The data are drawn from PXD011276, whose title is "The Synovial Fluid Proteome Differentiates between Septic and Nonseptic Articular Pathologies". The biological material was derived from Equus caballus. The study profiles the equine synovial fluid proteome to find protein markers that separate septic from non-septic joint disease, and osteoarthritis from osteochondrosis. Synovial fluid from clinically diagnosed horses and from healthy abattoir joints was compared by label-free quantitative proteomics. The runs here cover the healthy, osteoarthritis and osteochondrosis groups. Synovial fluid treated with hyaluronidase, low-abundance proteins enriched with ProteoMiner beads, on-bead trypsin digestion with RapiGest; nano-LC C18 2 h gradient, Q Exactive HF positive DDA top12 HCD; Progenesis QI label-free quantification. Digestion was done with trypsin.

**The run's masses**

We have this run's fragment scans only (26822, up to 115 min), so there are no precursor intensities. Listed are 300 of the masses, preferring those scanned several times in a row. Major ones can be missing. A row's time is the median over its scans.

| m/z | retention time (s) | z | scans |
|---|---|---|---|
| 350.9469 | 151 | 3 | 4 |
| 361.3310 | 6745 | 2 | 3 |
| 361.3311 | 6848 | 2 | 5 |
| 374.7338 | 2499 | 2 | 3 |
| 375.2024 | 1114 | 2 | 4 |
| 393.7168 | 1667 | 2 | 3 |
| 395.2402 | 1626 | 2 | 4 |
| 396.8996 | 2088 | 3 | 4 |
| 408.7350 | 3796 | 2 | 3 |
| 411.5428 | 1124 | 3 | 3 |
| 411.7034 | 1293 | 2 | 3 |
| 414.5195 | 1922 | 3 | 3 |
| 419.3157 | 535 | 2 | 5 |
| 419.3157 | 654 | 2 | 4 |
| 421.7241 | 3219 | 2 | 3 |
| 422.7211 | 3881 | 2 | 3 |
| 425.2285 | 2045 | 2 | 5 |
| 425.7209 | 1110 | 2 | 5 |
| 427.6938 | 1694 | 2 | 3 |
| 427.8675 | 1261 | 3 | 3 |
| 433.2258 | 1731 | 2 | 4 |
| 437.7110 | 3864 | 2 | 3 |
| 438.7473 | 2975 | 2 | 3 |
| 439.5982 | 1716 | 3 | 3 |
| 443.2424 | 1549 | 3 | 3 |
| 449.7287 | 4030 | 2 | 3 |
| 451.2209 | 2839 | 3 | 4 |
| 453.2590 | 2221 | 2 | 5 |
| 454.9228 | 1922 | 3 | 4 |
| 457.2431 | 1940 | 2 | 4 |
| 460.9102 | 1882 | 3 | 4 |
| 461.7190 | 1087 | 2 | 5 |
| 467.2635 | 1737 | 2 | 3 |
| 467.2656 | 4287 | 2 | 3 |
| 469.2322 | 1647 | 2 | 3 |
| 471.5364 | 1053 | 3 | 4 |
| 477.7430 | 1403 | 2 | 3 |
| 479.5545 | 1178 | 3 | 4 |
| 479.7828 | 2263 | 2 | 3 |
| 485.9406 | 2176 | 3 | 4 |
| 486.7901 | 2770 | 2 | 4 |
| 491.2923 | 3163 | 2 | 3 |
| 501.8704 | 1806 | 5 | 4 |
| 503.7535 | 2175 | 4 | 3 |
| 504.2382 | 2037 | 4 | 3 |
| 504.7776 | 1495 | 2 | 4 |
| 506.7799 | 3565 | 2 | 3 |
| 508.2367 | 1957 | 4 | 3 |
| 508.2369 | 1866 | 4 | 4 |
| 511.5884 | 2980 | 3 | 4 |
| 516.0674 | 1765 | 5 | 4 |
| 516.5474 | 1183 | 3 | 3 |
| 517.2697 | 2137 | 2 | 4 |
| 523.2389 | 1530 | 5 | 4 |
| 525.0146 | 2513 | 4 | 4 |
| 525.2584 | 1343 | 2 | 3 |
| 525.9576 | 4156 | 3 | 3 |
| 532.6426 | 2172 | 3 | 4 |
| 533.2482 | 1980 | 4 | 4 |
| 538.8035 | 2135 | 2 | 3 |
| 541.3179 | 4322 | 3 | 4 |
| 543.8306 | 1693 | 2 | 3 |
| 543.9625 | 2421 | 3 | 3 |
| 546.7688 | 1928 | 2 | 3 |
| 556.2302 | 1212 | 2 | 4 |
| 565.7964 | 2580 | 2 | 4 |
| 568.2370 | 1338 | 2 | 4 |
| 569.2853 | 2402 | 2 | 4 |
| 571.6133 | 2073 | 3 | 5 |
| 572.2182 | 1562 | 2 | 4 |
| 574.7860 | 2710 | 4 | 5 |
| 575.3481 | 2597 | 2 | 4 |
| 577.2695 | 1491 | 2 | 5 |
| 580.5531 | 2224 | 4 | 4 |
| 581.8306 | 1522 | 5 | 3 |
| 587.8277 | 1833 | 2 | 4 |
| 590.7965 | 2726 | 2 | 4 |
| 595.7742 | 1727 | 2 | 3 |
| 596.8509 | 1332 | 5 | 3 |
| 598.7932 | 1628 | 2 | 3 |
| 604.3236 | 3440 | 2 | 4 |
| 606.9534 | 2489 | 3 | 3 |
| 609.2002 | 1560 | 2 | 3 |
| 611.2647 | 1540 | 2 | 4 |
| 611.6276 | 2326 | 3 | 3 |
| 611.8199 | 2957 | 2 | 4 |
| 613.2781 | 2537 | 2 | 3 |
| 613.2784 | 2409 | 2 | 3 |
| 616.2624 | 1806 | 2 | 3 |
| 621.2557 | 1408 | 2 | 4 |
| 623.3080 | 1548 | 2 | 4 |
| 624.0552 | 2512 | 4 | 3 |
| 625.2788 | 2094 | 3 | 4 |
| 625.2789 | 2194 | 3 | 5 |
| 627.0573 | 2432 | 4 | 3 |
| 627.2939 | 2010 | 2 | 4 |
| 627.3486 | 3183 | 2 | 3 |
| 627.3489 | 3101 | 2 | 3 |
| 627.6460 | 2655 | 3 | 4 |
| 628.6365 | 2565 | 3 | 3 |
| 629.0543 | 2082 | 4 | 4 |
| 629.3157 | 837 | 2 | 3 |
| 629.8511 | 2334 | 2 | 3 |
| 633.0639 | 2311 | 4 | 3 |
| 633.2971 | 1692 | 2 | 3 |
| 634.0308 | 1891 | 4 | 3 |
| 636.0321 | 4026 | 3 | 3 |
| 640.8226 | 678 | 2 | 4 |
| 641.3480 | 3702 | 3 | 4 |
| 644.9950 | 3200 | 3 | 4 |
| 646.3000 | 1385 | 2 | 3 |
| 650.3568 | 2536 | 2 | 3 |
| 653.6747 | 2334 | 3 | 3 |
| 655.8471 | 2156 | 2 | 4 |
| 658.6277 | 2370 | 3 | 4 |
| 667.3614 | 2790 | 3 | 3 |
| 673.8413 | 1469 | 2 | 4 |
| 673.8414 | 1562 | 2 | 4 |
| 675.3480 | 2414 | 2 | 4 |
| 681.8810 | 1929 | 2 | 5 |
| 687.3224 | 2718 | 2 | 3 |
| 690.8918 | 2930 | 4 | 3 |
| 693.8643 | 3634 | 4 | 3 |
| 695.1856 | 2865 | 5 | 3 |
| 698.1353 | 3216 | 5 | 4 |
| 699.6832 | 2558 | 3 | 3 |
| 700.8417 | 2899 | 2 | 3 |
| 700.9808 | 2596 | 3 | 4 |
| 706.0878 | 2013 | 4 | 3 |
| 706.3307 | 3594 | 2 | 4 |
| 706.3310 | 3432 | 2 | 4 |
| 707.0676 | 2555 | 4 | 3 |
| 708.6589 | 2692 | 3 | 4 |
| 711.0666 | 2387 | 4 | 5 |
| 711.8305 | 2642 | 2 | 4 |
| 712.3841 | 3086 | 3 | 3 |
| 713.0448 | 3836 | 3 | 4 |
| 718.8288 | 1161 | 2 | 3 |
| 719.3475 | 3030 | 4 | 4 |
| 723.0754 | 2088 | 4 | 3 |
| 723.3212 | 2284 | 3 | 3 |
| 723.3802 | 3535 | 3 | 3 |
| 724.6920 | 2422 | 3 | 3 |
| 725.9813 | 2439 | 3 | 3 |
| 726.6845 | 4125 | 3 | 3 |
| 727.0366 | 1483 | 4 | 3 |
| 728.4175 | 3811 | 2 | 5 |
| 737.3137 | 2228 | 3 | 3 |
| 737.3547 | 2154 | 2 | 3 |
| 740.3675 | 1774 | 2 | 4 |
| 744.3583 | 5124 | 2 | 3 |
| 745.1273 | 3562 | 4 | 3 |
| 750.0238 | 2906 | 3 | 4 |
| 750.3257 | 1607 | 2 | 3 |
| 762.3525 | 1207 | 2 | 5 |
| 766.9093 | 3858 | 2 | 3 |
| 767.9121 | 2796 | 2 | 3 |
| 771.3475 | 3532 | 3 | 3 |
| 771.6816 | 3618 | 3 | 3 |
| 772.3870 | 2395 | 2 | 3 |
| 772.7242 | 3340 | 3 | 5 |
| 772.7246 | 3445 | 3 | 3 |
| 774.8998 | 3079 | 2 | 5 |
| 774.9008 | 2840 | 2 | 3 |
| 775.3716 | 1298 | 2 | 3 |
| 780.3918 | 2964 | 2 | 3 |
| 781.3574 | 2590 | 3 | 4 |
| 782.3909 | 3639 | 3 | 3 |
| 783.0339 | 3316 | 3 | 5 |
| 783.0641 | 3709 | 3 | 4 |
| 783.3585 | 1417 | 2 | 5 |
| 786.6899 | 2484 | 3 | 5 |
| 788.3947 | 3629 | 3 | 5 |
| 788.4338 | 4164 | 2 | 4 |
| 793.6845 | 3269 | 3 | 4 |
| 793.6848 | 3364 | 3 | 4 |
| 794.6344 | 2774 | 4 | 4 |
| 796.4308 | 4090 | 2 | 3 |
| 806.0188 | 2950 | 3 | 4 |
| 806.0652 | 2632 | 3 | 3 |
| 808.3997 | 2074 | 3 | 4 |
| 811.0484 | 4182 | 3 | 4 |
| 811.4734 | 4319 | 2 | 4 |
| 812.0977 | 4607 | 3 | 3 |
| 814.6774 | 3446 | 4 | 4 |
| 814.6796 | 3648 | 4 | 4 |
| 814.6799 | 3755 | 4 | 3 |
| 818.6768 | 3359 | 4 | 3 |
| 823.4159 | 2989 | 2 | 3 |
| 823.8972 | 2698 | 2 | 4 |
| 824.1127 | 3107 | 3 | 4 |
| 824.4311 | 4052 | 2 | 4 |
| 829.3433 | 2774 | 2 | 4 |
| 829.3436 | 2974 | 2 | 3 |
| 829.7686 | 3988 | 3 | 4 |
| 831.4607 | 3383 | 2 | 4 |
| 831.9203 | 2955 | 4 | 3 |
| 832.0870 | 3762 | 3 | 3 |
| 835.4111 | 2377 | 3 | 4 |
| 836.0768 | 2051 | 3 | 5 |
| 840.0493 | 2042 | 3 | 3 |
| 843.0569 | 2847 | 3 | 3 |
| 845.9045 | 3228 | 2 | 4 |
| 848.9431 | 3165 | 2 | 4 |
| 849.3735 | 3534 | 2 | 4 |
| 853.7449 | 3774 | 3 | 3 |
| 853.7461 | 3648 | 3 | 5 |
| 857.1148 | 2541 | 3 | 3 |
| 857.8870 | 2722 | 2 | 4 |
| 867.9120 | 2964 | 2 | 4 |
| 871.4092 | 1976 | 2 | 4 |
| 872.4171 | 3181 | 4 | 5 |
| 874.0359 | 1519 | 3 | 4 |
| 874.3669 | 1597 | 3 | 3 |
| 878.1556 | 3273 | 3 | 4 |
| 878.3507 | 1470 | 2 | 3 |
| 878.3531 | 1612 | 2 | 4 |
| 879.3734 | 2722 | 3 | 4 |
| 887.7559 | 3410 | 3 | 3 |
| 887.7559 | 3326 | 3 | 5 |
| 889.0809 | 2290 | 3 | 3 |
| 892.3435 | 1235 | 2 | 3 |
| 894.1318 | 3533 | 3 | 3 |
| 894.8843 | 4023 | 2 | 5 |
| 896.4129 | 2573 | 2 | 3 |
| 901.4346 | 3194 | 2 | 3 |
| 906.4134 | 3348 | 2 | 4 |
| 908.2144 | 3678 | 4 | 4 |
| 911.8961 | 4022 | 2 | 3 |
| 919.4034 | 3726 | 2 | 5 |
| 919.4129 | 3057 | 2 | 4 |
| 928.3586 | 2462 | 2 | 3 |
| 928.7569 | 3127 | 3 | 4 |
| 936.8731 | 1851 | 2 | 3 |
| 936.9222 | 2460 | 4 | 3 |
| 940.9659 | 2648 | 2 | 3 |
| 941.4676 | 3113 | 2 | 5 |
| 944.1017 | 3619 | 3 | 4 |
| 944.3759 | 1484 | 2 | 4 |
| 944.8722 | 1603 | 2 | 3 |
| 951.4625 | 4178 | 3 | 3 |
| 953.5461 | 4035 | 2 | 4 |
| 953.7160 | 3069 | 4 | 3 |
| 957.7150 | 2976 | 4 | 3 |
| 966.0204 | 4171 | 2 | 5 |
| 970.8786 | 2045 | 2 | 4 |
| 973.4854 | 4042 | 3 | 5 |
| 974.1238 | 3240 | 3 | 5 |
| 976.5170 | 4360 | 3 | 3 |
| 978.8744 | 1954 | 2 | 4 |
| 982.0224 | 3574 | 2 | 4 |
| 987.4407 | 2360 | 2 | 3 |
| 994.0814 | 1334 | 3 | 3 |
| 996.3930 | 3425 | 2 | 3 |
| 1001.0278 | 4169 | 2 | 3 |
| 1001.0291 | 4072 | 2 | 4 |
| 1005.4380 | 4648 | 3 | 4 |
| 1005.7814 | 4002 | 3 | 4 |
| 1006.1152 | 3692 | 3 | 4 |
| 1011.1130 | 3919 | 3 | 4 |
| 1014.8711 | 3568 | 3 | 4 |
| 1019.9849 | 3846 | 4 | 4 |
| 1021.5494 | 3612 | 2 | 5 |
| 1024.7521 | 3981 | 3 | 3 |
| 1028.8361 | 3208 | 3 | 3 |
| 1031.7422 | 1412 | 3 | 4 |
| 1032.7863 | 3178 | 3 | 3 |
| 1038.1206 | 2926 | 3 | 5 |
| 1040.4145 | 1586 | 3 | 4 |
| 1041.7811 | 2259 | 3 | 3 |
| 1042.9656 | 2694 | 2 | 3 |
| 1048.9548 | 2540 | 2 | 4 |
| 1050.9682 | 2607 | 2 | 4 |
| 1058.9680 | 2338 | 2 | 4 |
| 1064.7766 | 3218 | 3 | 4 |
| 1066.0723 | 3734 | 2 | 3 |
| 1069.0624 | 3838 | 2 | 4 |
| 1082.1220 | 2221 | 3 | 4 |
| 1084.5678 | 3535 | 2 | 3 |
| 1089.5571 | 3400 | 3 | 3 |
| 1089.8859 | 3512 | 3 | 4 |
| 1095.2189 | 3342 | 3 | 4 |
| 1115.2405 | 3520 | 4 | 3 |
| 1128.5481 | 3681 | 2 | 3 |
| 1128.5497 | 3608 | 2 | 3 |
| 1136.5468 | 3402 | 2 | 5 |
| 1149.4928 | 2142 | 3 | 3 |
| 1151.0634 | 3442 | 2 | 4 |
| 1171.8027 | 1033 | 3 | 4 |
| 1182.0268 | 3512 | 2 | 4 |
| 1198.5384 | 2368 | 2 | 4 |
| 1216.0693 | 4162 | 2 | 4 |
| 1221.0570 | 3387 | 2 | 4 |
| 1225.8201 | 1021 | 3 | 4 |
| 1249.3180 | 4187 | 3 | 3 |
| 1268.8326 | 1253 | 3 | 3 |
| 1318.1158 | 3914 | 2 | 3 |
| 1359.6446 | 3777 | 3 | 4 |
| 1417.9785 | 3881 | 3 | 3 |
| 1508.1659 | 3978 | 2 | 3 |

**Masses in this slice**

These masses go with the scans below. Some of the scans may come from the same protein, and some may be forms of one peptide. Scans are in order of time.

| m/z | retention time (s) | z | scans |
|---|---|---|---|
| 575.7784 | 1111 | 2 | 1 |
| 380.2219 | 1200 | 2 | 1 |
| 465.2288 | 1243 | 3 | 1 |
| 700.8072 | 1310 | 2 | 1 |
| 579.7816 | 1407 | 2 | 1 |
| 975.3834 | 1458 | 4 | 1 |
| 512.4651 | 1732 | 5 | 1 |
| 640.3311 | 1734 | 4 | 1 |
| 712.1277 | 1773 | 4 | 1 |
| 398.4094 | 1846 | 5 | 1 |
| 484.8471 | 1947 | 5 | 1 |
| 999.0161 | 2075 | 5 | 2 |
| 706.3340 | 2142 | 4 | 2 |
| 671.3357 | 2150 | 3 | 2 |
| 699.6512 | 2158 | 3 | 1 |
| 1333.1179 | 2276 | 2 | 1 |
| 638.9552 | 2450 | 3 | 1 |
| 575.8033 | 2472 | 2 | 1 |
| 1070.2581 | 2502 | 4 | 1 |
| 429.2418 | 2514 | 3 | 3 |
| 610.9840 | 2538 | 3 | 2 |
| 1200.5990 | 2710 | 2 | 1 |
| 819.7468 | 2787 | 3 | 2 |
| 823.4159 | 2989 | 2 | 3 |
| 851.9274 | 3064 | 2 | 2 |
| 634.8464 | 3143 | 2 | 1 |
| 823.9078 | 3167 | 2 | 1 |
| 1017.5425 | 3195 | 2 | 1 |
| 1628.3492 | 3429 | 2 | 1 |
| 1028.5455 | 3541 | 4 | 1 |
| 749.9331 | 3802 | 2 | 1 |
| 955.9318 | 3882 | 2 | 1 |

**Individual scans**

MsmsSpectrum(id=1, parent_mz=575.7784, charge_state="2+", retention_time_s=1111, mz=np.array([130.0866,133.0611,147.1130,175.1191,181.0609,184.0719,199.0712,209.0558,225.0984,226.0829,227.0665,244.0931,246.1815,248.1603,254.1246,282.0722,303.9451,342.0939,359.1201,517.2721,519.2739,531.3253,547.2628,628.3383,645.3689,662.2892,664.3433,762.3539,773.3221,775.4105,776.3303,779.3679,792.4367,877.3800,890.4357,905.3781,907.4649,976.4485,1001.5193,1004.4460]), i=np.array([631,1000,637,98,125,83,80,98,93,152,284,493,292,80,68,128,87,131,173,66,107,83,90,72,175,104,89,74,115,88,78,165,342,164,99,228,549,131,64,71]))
Proposed sequence: DQDFNREVK 0.99
Ions assigned:
y1-NH3: 130.0866
y1: 147.1130
b2-H2O: 226.0829
b2-NH3: 227.0665
b2: 244.0931
y2: 246.1815
b3-NH3: 342.0939
b3: 359.1201
y4: 531.3253
int FNRE: 547.2628
y5-NH3: 628.3383
y5: 645.3689
y6-NH3: 775.4105
b6: 776.3303
y6: 792.4367
a7: 877.3800
y7-NH3: 890.4357
b7: 905.3781
y7: 907.4649
a8: 976.4485
b8: 1004.4460

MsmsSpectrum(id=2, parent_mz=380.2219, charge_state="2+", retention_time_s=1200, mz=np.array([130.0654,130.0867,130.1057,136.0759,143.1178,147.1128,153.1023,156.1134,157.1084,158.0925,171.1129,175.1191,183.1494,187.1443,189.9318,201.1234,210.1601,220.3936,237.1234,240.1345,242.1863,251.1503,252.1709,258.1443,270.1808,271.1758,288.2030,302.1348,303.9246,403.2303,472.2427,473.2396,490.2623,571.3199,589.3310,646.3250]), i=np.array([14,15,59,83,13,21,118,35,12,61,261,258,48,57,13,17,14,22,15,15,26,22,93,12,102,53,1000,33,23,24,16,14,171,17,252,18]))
Proposed sequence: GLVDSLR 0.45; or GLVSDLR 0.45
Ions assigned (first sequence):
a2: 143.1178
b2-H2O: 153.1023
y1-H2O: 157.1084
y1-NH3: 158.0925
b2: 171.1129
y1: 175.1191
int SL: 201.1234
y4-NH3++: 237.1234
a3: 242.1863
b3-H2O: 252.1709
b3: 270.1808
y2-NH3: 271.1758
y2: 288.2030
int VDS: 302.1348
b5: 472.2427
y4-NH3: 473.2396
y4: 490.2623
y5-H2O: 571.3199
y5: 589.3310

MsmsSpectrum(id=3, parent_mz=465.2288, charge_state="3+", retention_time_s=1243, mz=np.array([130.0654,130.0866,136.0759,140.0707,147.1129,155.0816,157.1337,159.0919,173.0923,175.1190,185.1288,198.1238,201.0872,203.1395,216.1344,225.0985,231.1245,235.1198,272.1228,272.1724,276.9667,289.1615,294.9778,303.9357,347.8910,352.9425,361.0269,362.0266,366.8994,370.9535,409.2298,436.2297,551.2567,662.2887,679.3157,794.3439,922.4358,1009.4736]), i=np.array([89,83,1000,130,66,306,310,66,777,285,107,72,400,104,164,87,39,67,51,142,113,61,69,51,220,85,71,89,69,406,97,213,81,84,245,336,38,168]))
Proposed sequence: AEALSKDQDFNR 0.99
Ions assigned:
int AL-CO: 157.1337
a2: 173.0923
y1: 175.1190
int AL: 185.1288
int SK-H2O: 198.1238
b2: 201.0872
int SK: 216.1344
b3: 272.1228
y2: 289.1615
y3: 436.2297
y4: 551.2567
y5-NH3: 662.2887
y5: 679.3157
y6: 794.3439
y7: 922.4358
y8: 1009.4736

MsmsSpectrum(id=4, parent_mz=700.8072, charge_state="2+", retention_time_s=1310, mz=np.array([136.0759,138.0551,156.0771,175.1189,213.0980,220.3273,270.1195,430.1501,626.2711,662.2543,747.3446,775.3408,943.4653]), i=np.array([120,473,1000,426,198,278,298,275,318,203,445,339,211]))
Proposed sequence: REEC(+57.02)SIPVC(+57.02)GGH 0.99
Ions assigned:
y1: 156.0771
y2: 213.0980
y3: 270.1195
y4: 430.1501
y6: 626.2711
b5: 662.2543
a6: 747.3446
b6: 775.3408

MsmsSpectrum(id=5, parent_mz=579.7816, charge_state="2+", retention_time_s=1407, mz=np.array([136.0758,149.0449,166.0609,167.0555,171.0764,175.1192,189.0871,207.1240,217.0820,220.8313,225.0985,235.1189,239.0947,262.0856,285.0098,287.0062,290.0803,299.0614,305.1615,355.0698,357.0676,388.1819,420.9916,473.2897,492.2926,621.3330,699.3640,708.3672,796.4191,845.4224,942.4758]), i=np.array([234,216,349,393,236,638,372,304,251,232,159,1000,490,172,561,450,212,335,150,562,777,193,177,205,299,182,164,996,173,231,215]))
Proposed sequence: SEPHSEGLFR 0.99
Ions assigned:
y1: 175.1192
a2: 189.0871
b2: 217.0820
y2-NH3: 305.1615
y4: 492.2926
y5: 621.3330
y6: 708.3672
y7: 845.4224
y8: 942.4758

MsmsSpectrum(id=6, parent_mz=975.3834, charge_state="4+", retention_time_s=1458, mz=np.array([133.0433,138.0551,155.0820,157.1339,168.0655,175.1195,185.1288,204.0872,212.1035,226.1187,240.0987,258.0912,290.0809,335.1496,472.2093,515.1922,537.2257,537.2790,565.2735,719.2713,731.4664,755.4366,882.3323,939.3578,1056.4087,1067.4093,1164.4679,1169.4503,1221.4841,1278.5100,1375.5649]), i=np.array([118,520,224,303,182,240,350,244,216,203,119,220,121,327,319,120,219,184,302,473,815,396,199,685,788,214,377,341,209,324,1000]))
Proposed sequence: LAADGHSC(+57.02)EDPC(+57.02)AHAPC(+57.02)EQQC(+57.02)EPGGPQGYSC(+57.02)HC(+57.02)R 0.90
Ions assigned:
imm C(cam): 133.0433
int PG: 155.0820
a2: 157.1339
y1: 175.1195
b2: 185.1288
int PGG: 212.1035
int PQ: 226.1187
int PC(+57.02): 258.0912
int C(+57.02)E: 290.0809
y2: 335.1496
y3: 472.2093
int PC(+57.02)EQ: 515.1922
int PC(+57.02)AHA: 537.2257
a6: 537.2790
b6: 565.2735
y5: 719.2713
y6: 882.3323
y7: 939.3578
b10: 1056.4087
y8: 1067.4093
y9: 1164.4679
y10: 1221.4841
y11: 1278.5100
y12: 1375.5649

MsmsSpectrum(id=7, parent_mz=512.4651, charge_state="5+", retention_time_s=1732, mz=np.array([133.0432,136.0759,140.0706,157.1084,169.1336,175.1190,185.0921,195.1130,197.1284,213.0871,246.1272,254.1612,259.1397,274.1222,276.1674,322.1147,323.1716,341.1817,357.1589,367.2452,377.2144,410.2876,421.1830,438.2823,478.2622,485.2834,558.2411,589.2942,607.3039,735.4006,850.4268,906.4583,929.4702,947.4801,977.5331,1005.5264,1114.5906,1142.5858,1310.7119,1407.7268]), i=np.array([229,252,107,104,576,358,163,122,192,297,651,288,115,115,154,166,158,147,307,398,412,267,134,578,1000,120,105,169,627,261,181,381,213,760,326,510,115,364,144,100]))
Proposed sequence: RPIAFS(-18.01)DHVHPVC(+57.02)LPDKETTTR 0.45; or RPIAFSD(-18.01)HVHPVC(+57.02)LPDKETTTR 0.40
Ions assigned (first sequence):
imm C(cam): 133.0432
y1-H2O: 157.1084
int PV-CO: 169.1336
y1: 175.1190
int PD-CO: 185.0921
int PV: 197.1284
int PD: 213.0871
int C(+57.02)L-CO: 246.1272
b2: 254.1612
y2-NH3: 259.1397
int C(+57.02)L: 274.1222
y2: 276.1674
int S(-18.01)DH: 322.1147
int PDK: 341.1817
int PVC(+57.02): 357.1589
b3: 367.2452
y3: 377.2144
a4: 410.2876
int S(-18.01)DHV: 421.1830
b4: 438.2823
y4: 478.2622
y5-H2O: 589.2942
y5: 607.3039
y6: 735.4006
y7: 850.4268
b8: 906.4583
y8-H2O: 929.4702
y8: 947.4801
a9: 977.5331
b9: 1005.5264
a10: 1114.5906
b10: 1142.5858

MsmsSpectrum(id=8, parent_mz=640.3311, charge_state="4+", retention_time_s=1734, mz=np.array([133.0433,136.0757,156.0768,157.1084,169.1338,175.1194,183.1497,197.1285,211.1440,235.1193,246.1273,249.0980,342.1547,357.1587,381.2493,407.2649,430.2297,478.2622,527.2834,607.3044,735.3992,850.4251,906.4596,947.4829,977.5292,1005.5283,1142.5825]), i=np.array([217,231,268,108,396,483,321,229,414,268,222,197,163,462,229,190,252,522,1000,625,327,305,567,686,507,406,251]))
Proposed sequence: RPIAFS(-18.01)DHVHPVC(+57.02)LPDKETTTR 0.20; or RPIAFSD(-18.01)HVHPVC(+57.02)LPDKETTTR 0.15
Ions assigned (first sequence):
imm C(cam): 133.0433
y1-H2O: 157.1084
int PV-CO: 169.1338
y1: 175.1194
int PI-CO: 183.1497
int PV: 197.1285
int PI: 211.1440
int HP: 235.1193
int PVC(+57.02): 357.1587
y4: 478.2622
y5: 607.3044
y6: 735.3992
y7: 850.4251
b8: 906.4596
y8: 947.4829
a9: 977.5292
b9: 1005.5283
b10: 1142.5825

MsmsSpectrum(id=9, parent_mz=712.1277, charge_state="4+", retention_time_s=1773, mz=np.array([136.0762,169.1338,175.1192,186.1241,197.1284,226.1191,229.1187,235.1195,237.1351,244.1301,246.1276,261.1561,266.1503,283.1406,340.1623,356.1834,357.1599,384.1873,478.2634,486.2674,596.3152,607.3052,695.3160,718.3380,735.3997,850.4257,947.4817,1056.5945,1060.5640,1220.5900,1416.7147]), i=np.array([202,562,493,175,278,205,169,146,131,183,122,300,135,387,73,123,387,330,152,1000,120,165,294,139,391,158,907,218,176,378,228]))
Proposed sequence: LRRPIAFSDHVHPVC(+57.02)LPDKETTTR 0.90
Ions assigned:
y1: 175.1192
int PVC(+57.02): 357.1599
y4: 478.2634
y5: 607.3052
y6: 735.3997
y7: 850.4257
y8: 947.4817
b9: 1056.5945
y9: 1060.5640
y10: 1220.5900
y12: 1416.7147

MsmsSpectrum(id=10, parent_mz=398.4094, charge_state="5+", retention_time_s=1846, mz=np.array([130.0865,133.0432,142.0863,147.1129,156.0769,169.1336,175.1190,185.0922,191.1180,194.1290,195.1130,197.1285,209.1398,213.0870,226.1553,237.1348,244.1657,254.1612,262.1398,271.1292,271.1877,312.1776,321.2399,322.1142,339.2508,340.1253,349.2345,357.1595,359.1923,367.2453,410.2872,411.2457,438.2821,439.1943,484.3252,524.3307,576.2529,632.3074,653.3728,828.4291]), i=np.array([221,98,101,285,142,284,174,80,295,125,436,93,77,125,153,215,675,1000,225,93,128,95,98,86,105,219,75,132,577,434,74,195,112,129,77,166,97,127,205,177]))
Proposed sequence: RPIAFSDHVHPVC(+57.02)LPDK 0.99
Ions assigned:
y1-NH3: 130.0865
imm C(cam): 133.0432
y1: 147.1129
int PV-CO: 169.1336
b3-H2O++: 175.1190
int PD-CO: 185.0922
int PV: 197.1285
int PD: 213.0870
b2-NH3: 237.1348
b2: 254.1612
y2: 262.1398
int SDH-H2O: 322.1142
a3: 339.2508
int SDH: 340.1253
b3-H2O: 349.2345
int PVC(+57.02): 357.1595
y3: 359.1923
b3: 367.2453
a4: 410.2872
b4: 438.2821
int SDHV: 439.1943
y5: 632.3074
y7: 828.4291

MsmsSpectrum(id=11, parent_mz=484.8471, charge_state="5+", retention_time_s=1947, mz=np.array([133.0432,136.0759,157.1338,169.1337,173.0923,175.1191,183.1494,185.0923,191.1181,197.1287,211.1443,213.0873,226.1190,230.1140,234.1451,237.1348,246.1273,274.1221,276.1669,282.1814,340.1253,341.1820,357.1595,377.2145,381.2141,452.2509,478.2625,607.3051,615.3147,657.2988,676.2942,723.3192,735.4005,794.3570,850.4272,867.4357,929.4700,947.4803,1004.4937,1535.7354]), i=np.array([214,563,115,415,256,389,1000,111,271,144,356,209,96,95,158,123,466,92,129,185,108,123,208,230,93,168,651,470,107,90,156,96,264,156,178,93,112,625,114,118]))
Against scan 9, this peptide measures about 425.28 Da lighter. The peaks in common include that scan's y1, y4, y5, y6, y7 and y8.
Proposed sequence: PIAFSDHVHPVC(+57.02)LPDKETTTR 0.99
Ions assigned:
imm C(cam): 133.0432
int PV-CO: 169.1337
y1: 175.1191
a2: 183.1494
int PD-CO: 185.0923
int PV: 197.1287
b2: 211.1443
int PD: 213.0873
int HV: 237.1348
int C(+57.02)L-CO: 246.1273
int C(+57.02)L: 274.1221
y2: 276.1669
b3: 282.1814
int SDH: 340.1253
int PDK: 341.1820
int PVC(+57.02): 357.1595
y3: 377.2145
y4: 478.2625
y5: 607.3051
y6: 735.4005
y7: 850.4272
b8: 867.4357
y8-H2O: 929.4700
y8: 947.4803
b9: 1004.4937

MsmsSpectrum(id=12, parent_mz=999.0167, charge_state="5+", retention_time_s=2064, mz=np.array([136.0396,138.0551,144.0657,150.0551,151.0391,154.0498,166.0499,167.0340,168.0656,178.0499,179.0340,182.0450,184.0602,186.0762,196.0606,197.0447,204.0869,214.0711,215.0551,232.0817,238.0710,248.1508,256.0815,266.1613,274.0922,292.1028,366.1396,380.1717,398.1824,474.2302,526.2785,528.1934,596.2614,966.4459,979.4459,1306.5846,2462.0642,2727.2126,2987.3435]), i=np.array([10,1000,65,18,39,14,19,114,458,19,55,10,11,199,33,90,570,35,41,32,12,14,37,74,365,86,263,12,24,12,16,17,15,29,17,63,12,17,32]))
Proposed sequence: unassigned

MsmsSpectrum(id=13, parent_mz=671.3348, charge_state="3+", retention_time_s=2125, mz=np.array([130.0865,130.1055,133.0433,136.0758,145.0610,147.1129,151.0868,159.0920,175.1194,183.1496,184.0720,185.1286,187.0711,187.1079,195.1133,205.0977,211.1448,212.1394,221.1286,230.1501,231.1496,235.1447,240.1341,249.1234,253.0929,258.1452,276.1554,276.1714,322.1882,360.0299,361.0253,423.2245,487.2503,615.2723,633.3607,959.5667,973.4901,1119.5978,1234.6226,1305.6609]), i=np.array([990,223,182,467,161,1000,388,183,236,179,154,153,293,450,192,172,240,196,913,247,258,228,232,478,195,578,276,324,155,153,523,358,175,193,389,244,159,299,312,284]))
Proposed sequence: KTFGSGEADC(+57.02)GLRPLFEK 0.99
Ions assigned:
y1-NH3: 130.0865
imm C(cam): 133.0433
int GS: 145.0610
y1: 147.1129
int PL-CO: 183.1496
int GE: 187.0711
int FG: 205.0977
int PL: 211.1448
b2-H2O: 212.1394
int TF-CO: 221.1286
b2: 230.1501
int TF: 249.1234
y2-H2O: 258.1452
y2: 276.1554
y3: 423.2245
y5: 633.3607
y8: 959.5667
y9: 1119.5978
y10: 1234.6226
y11: 1305.6609

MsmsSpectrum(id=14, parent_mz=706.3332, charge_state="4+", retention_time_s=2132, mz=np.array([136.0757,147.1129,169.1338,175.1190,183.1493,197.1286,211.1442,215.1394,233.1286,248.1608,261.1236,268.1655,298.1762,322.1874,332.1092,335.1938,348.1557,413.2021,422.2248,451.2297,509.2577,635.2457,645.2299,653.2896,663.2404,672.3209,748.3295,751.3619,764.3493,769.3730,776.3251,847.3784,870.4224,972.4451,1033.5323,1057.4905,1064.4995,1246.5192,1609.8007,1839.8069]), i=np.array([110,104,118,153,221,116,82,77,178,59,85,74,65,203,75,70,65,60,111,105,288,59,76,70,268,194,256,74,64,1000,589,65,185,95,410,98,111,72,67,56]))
Proposed sequence: unidentified

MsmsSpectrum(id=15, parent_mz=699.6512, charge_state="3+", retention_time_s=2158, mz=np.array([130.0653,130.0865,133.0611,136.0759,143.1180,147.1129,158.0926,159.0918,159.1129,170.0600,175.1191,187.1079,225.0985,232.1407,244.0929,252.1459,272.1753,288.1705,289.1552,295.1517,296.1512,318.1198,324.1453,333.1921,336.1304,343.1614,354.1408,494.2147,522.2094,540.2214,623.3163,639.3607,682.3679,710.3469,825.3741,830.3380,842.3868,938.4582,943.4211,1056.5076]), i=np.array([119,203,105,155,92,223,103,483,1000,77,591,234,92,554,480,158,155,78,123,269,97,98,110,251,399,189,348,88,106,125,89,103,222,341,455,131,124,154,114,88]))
Proposed sequence: ESHWIGLTDSEHENEWK 0.90
Ions assigned:
y1-NH3: 130.0865
y1: 147.1129
imm W: 159.0918
y2: 333.1921
b3-H2O: 336.1304
b3: 354.1408
b4-H2O: 522.2094
b4: 540.2214
y6: 842.3868
Probably co-isolated: SVEDKTEKELLDSYIDGR/3 at m/z 699.68, with y1 175.1191, b2 187.1079, y2 232.1407, y5 623.3163, y6 710.3469, y7 825.3741, y8 938.4582

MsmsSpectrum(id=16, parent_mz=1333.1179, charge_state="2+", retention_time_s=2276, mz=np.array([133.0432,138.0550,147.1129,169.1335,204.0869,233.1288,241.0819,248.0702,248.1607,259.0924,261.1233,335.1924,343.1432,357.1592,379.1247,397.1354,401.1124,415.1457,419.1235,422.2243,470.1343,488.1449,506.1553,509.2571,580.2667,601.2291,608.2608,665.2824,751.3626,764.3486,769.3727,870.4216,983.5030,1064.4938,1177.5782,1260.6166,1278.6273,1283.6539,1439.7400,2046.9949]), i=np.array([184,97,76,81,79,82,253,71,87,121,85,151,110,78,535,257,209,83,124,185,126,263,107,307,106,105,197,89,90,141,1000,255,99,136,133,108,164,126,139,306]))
Proposed sequence: EEC(+57.02)SIPVC(+57.02)GGHGVTAQLTPYSSSTK 0.99
Ions assigned:
imm C(cam): 133.0432
y1: 147.1129
int PY-CO: 233.1288
b2-H2O: 241.0819
int C(+57.02)S: 248.0702
y2: 248.1607
b2: 259.0924
int PY: 261.1233
y3: 335.1924
int PVC(+57.02): 357.1592
b3-H2O: 401.1124
b3: 419.1235
y4: 422.2243
b4-H2O: 488.1449
b4: 506.1553
y5: 509.2571
b5-H2O: 601.2291
int PVC(+57.02)GGH: 608.2608
y7-H2O: 751.3626
y7: 769.3727
y8: 870.4216
y9: 983.5030
y12: 1283.6539
y14: 1439.7400
y20: 2046.9949

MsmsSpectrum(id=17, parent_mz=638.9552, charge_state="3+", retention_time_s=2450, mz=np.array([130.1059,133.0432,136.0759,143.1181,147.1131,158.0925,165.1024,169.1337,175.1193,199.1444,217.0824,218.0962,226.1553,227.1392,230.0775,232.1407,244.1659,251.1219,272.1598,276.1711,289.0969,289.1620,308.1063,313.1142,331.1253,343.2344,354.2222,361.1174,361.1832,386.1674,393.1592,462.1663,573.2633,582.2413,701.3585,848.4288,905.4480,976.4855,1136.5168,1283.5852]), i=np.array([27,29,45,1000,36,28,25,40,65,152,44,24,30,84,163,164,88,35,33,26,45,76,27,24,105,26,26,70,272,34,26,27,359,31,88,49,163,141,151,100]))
Proposed sequence: (+57.02)-ITDNMFC(+57.02)AGFKPDEGR 0.75
Ions assigned:
imm C(cam): 133.0432
a1: 143.1181
y1-NH3: 158.0925
y1: 175.1193
int TD: 217.0824
int KP: 226.1553
int DN: 230.0775
y2: 232.1407
a2: 244.1659
b2: 272.1598
int FK: 276.1711
int C(+57.02)AG: 289.0969
int FC(+57.02): 308.1063
int TDN-H2O: 313.1142
int TDN: 331.1253
int DNM: 361.1174
y3: 361.1832
int NMF: 393.1592
int TDNM: 462.1663
y5: 573.2633
y6: 701.3585
y7: 848.4288
y8: 905.4480
y9: 976.4855
y10: 1136.5168
y11: 1283.5852

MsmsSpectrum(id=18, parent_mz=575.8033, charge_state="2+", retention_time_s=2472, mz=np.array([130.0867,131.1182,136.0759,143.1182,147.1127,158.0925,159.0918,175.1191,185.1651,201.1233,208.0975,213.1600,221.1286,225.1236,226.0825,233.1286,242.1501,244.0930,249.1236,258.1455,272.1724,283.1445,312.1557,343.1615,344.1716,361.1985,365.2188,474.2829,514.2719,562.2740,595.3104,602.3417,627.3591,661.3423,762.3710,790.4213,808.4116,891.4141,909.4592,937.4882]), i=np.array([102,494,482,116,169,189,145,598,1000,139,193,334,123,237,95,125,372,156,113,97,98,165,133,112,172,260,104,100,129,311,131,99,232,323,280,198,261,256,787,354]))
Proposed sequence: LQTFVSNWR 0.99
Ions assigned:
y1-NH3: 158.0925
imm W: 159.0918
y1: 175.1191
b2-NH3: 225.1236
b2: 242.1501
y2-NH3: 344.1716
y2: 361.1985
y4: 562.2740
y5: 661.3423
y6: 808.4116
y7: 909.4592
Probably co-isolated: VIFYINQPR/2 at m/z 575.33, with b2 213.1600, y2 272.1724, y4 514.2719, y5 627.3591, y6 790.4213, y7 937.4882

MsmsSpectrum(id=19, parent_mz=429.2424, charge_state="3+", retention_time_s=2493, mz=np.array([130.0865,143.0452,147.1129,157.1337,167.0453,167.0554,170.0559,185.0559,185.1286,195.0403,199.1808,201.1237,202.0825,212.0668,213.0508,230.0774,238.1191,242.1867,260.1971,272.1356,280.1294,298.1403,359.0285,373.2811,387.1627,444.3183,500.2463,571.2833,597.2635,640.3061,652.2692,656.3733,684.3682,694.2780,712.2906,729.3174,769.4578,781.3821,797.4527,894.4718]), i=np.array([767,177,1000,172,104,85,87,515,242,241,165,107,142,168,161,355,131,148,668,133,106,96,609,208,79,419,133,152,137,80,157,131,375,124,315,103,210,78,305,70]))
Proposed sequence: DNLDRDIALLK 0.99
Ions assigned:
y1-NH3: 130.0865
y1: 147.1129
int IA-CO: 157.1337
int IA: 185.1286
a2: 202.0825
b2-H2O: 212.0668
b2-NH3: 213.0508
b2: 230.0774
y2-H2O: 242.1867
y2: 260.1971
int DR: 272.1356
y3: 373.2811
int DRD: 387.1627
y4: 444.3183
int LDRD: 500.2463
b5-NH3: 597.2635
b6-NH3: 712.2906
b6: 729.3174

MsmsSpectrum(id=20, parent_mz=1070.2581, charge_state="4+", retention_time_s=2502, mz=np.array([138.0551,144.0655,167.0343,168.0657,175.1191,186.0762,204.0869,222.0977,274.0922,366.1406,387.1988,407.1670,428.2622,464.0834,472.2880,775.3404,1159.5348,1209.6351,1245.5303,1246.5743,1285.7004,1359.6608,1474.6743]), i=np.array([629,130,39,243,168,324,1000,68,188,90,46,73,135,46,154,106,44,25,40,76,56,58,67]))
Proposed sequence: REEC(+57.02)SIPVC(+57.02)GGHGVTAQLTPYSSSTKNLSPSLESC(+57.02)VPDR with an M+2 precursor 0.35; or REEC(+57.02)SIPVC(+57.02)GGHGVTAQLTPYSSSTKN(+0.98)LSPSLESC(+57.02)VPDR with an M+1 precursor 0.25
Ions assigned (first sequence):
y1: 175.1191
y3: 387.1988
b6: 775.3404
y10: 1159.5348
b11: 1245.5303
y11: 1246.5743
y12: 1359.6608

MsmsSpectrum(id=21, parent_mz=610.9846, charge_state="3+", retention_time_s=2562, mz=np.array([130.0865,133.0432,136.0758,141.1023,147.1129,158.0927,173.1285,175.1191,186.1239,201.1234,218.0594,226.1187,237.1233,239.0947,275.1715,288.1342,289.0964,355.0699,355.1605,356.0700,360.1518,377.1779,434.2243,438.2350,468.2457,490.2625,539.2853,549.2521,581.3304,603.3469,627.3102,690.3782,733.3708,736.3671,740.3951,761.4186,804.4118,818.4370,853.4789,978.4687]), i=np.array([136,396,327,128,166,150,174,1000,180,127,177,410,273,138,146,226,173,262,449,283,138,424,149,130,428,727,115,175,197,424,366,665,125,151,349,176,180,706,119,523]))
Proposed sequence: (+57.02)-KSPQELLC(+57.02)GASLISDR 0.80; or K(+57.02)SPQELLC(+57.02)GASLISDR 0.05
Ions assigned (first sequence):
imm C(cam): 133.0432
y1-NH3: 158.0927
int SL-CO: 173.1285
y1: 175.1191
b1: 186.1239
int SL: 201.1234
int C(+57.02)G: 218.0594
int PQ: 226.1187
y4-NH3++: 237.1233
int C(+57.02)GA: 289.0964
int PQE: 355.1605
y3-NH3: 360.1518
y3: 377.1779
int PQEL: 468.2457
y4: 490.2625
int PQELL: 581.3304
y5: 603.3469
b5: 627.3102
y6: 690.3782
b6: 740.3951
y7: 761.4186
y8: 818.4370
b7: 853.4789
y9: 978.4687

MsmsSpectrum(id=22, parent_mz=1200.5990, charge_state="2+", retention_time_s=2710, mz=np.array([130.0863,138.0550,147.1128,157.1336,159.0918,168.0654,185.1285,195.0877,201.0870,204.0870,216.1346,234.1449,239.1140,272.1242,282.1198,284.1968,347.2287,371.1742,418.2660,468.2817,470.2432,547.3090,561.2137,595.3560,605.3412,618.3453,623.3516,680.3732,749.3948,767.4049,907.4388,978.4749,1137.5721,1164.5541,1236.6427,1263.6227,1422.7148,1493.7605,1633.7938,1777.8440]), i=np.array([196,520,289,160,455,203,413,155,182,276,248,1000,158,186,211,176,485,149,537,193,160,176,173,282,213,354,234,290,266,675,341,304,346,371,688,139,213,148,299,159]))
Proposed sequence: LAVTTHGSPC(+57.02)LVWASSDAEALSK 0.99
Ions assigned:
y1-NH3: 130.0863
y1: 147.1128
a2: 157.1336
imm W: 159.0918
b2: 185.1285
int HG: 195.0877
int AE: 201.0870
y2-H2O: 216.1346
y2: 234.1449
int TH: 239.1140
int AEA: 272.1242
int HGS: 282.1198
b3: 284.1968
y3: 347.2287
int PC(+57.02)L: 371.1742
y4: 418.2660
b5-H2O: 468.2817
int PC(+57.02)LV: 470.2432
y5: 547.3090
a6: 595.3560
b6-H2O: 605.3412
y6: 618.3453
b6: 623.3516
b7: 680.3732
b8-H2O: 749.3948
b8: 767.4049
y9: 907.4388
y10: 978.4749
b11: 1137.5721
y11: 1164.5541
b12: 1236.6427
y12: 1263.6227
b13: 1422.7148
b14: 1493.7605
y15: 1633.7938
y17: 1777.8440

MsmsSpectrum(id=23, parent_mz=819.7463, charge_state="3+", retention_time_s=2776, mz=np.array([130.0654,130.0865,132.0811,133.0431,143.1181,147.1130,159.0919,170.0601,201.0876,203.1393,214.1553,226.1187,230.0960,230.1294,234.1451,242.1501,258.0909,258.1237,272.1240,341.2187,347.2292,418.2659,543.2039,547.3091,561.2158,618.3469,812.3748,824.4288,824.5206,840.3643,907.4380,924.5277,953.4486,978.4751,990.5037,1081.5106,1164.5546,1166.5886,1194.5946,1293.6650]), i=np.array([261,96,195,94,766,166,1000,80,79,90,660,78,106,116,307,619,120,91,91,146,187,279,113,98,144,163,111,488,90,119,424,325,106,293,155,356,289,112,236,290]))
Proposed sequence: (+57.02)-LAVTTHGSPC(+57.02)LVWASSDAEALSK 0.40
Ions assigned:
y1-NH3: 130.0865
imm C(cam): 133.0431
a1: 143.1181
y1: 147.1130
imm W: 159.0919
int AE: 201.0876
a2: 214.1553
int PC(+57.02)-CO: 230.0960
int WA-CO: 230.1294
y2: 234.1451
b2: 242.1501
int PC(+57.02): 258.0909
int WA: 258.1237
int AEA: 272.1240
b3: 341.2187
y3: 347.2292
y4: 418.2659
y5: 547.3091
y6: 618.3469
b8: 824.4288
y9: 907.4380
y10: 978.4751
b10: 1081.5106
y11: 1164.5546
b11: 1194.5946
b12: 1293.6650

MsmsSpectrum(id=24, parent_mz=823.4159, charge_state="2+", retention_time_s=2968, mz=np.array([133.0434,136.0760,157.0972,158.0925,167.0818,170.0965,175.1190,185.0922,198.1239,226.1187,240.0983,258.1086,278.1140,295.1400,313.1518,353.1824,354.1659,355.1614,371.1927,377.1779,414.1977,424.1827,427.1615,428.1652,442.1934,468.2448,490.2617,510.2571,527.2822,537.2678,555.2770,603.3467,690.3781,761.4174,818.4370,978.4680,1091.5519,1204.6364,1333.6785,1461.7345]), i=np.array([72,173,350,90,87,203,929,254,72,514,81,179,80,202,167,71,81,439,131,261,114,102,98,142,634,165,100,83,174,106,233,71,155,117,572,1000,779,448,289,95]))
Proposed sequence: SPQELLC(+57.02)GASLISDR 0.99
Ions assigned:
imm C(cam): 133.0434
a2: 157.0972
y1-NH3: 158.0925
b2-H2O: 167.0818
y1: 175.1190
b2: 185.0922
int PQ-CO: 198.1239
int PQ: 226.1187
int QE-H2O: 240.0983
int QE: 258.1086
b3-H2O: 295.1400
b3: 313.1518
int QEL-H2O: 353.1824
int PQE: 355.1614
int QEL: 371.1927
y3: 377.1779
a4: 414.1977
b4-H2O: 424.1827
b4: 442.1934
int PQEL: 468.2448
y4: 490.2617
a5: 527.2822
b5-H2O: 537.2678
b5: 555.2770
y5: 603.3467
y6: 690.3781
y7: 761.4174
y8: 818.4370
y9: 978.4680
y10: 1091.5519
y11: 1204.6364
y12: 1333.6785
y13: 1461.7345

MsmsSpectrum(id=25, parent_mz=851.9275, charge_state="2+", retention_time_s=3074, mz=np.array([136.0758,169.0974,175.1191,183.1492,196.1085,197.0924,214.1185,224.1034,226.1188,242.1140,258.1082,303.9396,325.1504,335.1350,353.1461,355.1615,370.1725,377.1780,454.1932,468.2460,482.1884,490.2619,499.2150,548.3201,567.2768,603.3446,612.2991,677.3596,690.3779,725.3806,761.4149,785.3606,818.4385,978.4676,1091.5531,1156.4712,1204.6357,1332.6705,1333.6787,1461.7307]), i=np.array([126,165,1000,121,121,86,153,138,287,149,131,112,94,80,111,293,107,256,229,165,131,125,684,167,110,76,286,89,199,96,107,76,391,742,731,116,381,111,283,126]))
Relative to scan 24, this peptide measures about 57.02 Da heavier. Shared peaks include that scan's y6, y7, y8, y9, y10, y11, y12 and y13. Shifted by that mass: that scan's b2 to 242.1140, b3 to 370.1725, b4 to 499.2150, b5 to 612.2991.
Proposed sequence: (+57.02)-SPQELLC(+57.02)GASLISDR 0.70
Ions assigned:
y1: 175.1191
a2: 214.1185
b2-H2O: 224.1034
int PQ: 226.1188
b2: 242.1140
int QE: 258.1082
b3-NH3: 353.1461
int PQE: 355.1615
b3: 370.1725
y3: 377.1780
int PQEL: 468.2460
b4-NH3: 482.1884
y4: 490.2619
b4: 499.2150
y5: 603.3446
b5: 612.2991
y6: 690.3779
b6: 725.3806
y7: 761.4149
y8: 818.4385
y9: 978.4676
y10: 1091.5531
y11: 1204.6357
y12: 1333.6787
y13: 1461.7307

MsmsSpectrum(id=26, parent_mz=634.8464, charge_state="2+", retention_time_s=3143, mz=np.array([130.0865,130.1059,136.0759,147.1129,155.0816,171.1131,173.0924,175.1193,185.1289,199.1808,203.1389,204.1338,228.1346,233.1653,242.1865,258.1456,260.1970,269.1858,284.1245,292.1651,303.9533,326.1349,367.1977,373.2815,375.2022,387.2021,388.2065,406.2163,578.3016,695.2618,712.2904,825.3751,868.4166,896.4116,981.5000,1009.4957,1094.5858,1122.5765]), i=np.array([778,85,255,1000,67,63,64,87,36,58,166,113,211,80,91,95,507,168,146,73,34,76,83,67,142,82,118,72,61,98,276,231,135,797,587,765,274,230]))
Against scan 19, this peptide measures about 17.03 Da lighter. Recurring here: scan 19's y1, y2 and y3. Shifted by that mass: that scan's b6 to 712.2904.
Proposed sequence: DN(-17.03)LDRDIALLK 0.70
Ions assigned:
y1-NH3: 130.0865
y1: 147.1129
int IA: 185.1289
y2-H2O: 242.1865
y2: 260.1970
b3: 326.1349
y3: 373.2815
b6-NH3: 695.2618
b6: 712.2904
b7: 825.3751
a8: 868.4166
b8: 896.4116
a9: 981.5000
b9: 1009.4957
a10: 1094.5858
b10: 1122.5765

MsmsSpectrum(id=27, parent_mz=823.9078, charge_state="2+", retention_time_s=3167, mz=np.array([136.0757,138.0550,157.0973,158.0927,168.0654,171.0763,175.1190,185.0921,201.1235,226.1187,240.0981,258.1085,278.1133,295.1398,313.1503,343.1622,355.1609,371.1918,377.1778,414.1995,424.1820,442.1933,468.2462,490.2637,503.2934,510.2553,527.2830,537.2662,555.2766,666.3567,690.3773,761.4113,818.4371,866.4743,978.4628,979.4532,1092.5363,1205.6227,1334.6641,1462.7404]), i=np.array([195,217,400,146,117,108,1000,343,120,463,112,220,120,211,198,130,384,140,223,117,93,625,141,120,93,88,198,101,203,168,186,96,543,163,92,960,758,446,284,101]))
Proposed sequence: unknown

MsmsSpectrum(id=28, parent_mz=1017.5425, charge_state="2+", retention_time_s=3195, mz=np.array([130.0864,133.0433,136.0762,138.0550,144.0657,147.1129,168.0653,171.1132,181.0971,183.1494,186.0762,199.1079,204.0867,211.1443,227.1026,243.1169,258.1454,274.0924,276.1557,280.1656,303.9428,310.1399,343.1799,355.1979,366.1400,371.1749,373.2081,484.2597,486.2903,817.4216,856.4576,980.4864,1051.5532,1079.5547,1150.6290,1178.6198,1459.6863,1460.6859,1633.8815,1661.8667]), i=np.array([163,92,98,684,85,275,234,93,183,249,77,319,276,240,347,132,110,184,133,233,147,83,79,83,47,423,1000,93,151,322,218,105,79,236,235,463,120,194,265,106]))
Proposed sequence: RPVTFTDYVVPLC(+57.02)LPEK 0.99
Ions assigned:
y1-NH3: 130.0864
imm C(cam): 133.0433
imm Y: 136.0762
y1: 147.1129
int PL-CO: 183.1494
int PE-CO: 199.1079
int PL: 211.1443
int PE: 227.1026
y2-H2O: 258.1454
y2: 276.1557
y3-H2O: 355.1979
int PLC(+57.02): 371.1749
y3: 373.2081
int PLC(+57.02)L: 484.2597
y4: 486.2903
b7: 817.4216
y7: 856.4576
b8: 980.4864
a9: 1051.5532
b9: 1079.5547
a10: 1150.6290
b10: 1178.6198
a14: 1633.8815
b14: 1661.8667

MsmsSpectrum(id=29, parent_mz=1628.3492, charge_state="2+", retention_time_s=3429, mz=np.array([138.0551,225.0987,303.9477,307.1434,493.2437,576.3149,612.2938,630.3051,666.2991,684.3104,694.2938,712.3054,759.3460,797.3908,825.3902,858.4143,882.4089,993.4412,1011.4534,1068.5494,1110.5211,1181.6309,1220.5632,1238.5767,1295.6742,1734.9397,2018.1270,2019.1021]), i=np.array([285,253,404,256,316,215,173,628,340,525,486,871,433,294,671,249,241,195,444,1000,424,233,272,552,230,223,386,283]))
Proposed sequence: ETWTGHIGEVQPSVLQVVNLPIVEHSVC(+57.02)K 0.99
Ions assigned:
int HS: 225.0987
y2: 307.1434
y4: 493.2437
int PIVEH: 576.3149
y5-H2O: 612.2938
y5: 630.3051
a6: 684.3104
b6-H2O: 694.2938
b6: 712.3054
y6: 759.3460
a7: 797.3908
b7: 825.3902
y7: 858.4143
b8: 882.4089
b9-H2O: 993.4412
b9: 1011.4534
y9: 1068.5494
b10: 1110.5211
y10: 1181.6309
b11-H2O: 1220.5632
b11: 1238.5767
y11: 1295.6742
y18: 2018.1270

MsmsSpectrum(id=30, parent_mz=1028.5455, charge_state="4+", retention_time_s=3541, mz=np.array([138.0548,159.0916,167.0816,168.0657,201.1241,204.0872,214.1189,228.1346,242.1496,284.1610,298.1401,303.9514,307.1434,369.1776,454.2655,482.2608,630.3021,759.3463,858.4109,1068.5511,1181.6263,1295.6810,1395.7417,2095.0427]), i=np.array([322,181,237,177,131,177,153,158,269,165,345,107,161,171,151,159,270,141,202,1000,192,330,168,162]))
Against scan 29, this peptide measures about 855.47 Da heavier. Recurring here: scan 29's y2, y5, y6, y7, y9, y10 and y11.
Proposed sequence: VTGWGNLKETWTGHIGEVQPSVLQVVNLPIVEHSVC(+57.02)K 0.60
Ions assigned:
imm W: 159.0916
b2: 201.1241
int VN: 214.1189
int NL: 228.1346
int LQ: 242.1496
int PSV: 284.1610
y2: 307.1434
y5: 630.3021
y6: 759.3463
y7: 858.4109
y9: 1068.5511
y10: 1181.6263
y11: 1295.6810

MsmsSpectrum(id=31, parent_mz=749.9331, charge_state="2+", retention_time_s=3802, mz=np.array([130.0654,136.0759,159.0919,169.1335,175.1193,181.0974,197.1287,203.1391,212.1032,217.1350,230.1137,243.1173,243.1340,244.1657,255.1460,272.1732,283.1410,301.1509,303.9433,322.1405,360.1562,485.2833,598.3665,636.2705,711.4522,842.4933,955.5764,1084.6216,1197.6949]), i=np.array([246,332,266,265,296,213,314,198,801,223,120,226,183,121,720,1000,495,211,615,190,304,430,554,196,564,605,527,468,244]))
Proposed sequence: GATALELMLINVPR with an M+1 precursor 0.90
Ions assigned:
int VP-CO: 169.1335
y1: 175.1193
int VP: 197.1287
b3-H2O: 212.1032
b3: 230.1137
int LE: 243.1340
y2-NH3: 255.1460
y2: 272.1732
b4-H2O: 283.1410
b4: 301.1509
y4: 485.2833
y5: 598.3665
y6: 711.4522
y7: 842.4933
y8: 955.5764
y9: 1084.6216
y10: 1197.6949

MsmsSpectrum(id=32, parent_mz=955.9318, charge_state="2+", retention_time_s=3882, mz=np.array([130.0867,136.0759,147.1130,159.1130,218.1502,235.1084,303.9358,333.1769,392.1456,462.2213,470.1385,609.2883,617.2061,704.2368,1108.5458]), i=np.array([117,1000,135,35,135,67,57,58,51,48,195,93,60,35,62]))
Proposed sequence: C(+39.99)YYFSVEKEIFEDAK 0.70
Ions assigned:
y1-NH3: 130.0867
imm Y: 136.0759
y1: 147.1130
y2: 218.1502
int FS: 235.1084
y3: 333.1769
int FED: 392.1456
y4: 462.2213
b3: 470.1385
y5: 609.2883
b4: 617.2061
b5: 704.2368
y9: 1108.5458

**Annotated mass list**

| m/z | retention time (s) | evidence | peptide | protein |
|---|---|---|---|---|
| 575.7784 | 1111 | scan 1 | DQDFNREVK | Prothrombin (F7BFJ1) |
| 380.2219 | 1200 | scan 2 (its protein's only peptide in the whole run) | GLVDSLR (only a guess) | SEC24C, if the peptide is right (rests on one peptide) |
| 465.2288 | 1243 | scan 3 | AEALSKDQDFNR | Prothrombin (F7BFJ1) |
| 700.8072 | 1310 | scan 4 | REEC(+57.02)SIPVC(+57.02)GGH | Prothrombin (F7BFJ1) |
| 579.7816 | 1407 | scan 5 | SEPHSEGLFR | Coagulation factor VII (F7ABW7) |
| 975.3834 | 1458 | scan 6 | LAADGHSC(+57.02)EDPC(+57.02)AHAPC(+57.02)EQQC(+57.02)EPGGPQGYSC(+57.02)HC(+57.02)R | CD248 |
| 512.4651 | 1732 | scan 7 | RPIAFS(-18.01)DHVHPVC(+57.02)LPDKETTTR (site uncertain) | Prothrombin (F7BFJ1) |
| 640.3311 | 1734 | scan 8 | RPIAFS(-18.01)DHVHPVC(+57.02)LPDKETTTR (only a guess) | Prothrombin (F7BFJ1), if the peptide is right |
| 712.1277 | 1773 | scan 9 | LRRPIAFSDHVHPVC(+57.02)LPDKETTTR | Prothrombin (F7BFJ1) |
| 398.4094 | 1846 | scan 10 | RPIAFSDHVHPVC(+57.02)LPDK | Prothrombin (F7BFJ1) |
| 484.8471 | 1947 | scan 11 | PIAFSDHVHPVC(+57.02)LPDKETTTR | Prothrombin (F7BFJ1) |
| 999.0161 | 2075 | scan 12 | unknown | - |
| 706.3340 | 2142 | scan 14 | unknown | - |
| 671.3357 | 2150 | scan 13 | KTFGSGEADC(+57.02)GLRPLFEK | Prothrombin (F7BFJ1) |
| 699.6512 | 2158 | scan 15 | ESHWIGLTDSEHENEWK | COLEC12 |
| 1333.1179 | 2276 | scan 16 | EEC(+57.02)SIPVC(+57.02)GGHGVTAQLTPYSSSTK | Prothrombin (F7BFJ1) |
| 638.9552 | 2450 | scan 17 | (+57.02)-ITDNMFC(+57.02)AGFKPDEGR (uncertain) | Prothrombin (F7BFJ1), if the peptide is right |
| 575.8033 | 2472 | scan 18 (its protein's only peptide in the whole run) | LQTFVSNWR | Pro-cathepsin H (A0A5F5PZT3) (rests on one peptide) |
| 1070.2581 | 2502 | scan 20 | REEC(+57.02)SIPVC(+57.02)GGHGVTAQLTPYSSSTKNLSPSLESC(+57.02)VPDR with an M+2 precursor (only a guess) | Prothrombin (F7BFJ1), if the peptide is right |
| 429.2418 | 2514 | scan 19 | DNLDRDIALLK | Prothrombin (F7BFJ1) |
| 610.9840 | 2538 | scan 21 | (+57.02)-KSPQELLC(+57.02)GASLISDR (site uncertain) | Prothrombin (F7BFJ1) |
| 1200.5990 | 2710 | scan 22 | LAVTTHGSPC(+57.02)LVWASSDAEALSK | Prothrombin (F7BFJ1) |
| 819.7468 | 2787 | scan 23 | (+57.02)-LAVTTHGSPC(+57.02)LVWASSDAEALSK (only a guess) | Prothrombin (F7BFJ1), if the peptide is right |
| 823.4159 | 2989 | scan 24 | SPQELLC(+57.02)GASLISDR | Prothrombin (F7BFJ1) |
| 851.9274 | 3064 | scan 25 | (+57.02)-SPQELLC(+57.02)GASLISDR (uncertain) | Prothrombin (F7BFJ1), if the peptide is right |
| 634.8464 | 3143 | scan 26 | DN(-17.03)LDRDIALLK (uncertain) | Prothrombin (F7BFJ1), if the peptide is right |
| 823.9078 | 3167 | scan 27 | unknown | - |
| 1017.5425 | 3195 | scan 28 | RPVTFTDYVVPLC(+57.02)LPEK | Coagulation factor VII (F7ABW7) |
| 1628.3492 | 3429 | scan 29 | ETWTGHIGEVQPSVLQVVNLPIVEHSVC(+57.02)K | Prothrombin (F7BFJ1) |
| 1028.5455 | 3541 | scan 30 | VTGWGNLKETWTGHIGEVQPSVLQVVNLPIVEHSVC(+57.02)K (uncertain) | Prothrombin (F7BFJ1), if the peptide is right |
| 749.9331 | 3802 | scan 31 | GATALELMLINVPR with an M+1 precursor | Coagulation factor VII (F7ABW7) |
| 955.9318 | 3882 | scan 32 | C(+39.99)YYFSVEKEIFEDAK (uncertain) | COLEC12, if the peptide is right |

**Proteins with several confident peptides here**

- Scans 1, 3, 4, 7, 9, 10, 11, 13, 16, 19, 21, 22, 24 and 29: 14 peptides of Prothrombin (F2, F7BFJ1). These scans cover residues 179-204, 225-256, 327-344, 384-399, 457-491 and 509-537 of its 622 residues. Scans 8, 17, 20, 23, 25, 26 and 30 may belong here too.
- Scans 5, 28 and 31: 3 peptides of Coagulation factor VII (F7, F7ABW7). These scans cover residues 290-306, 331-344 and 433-442 of its 446 residues.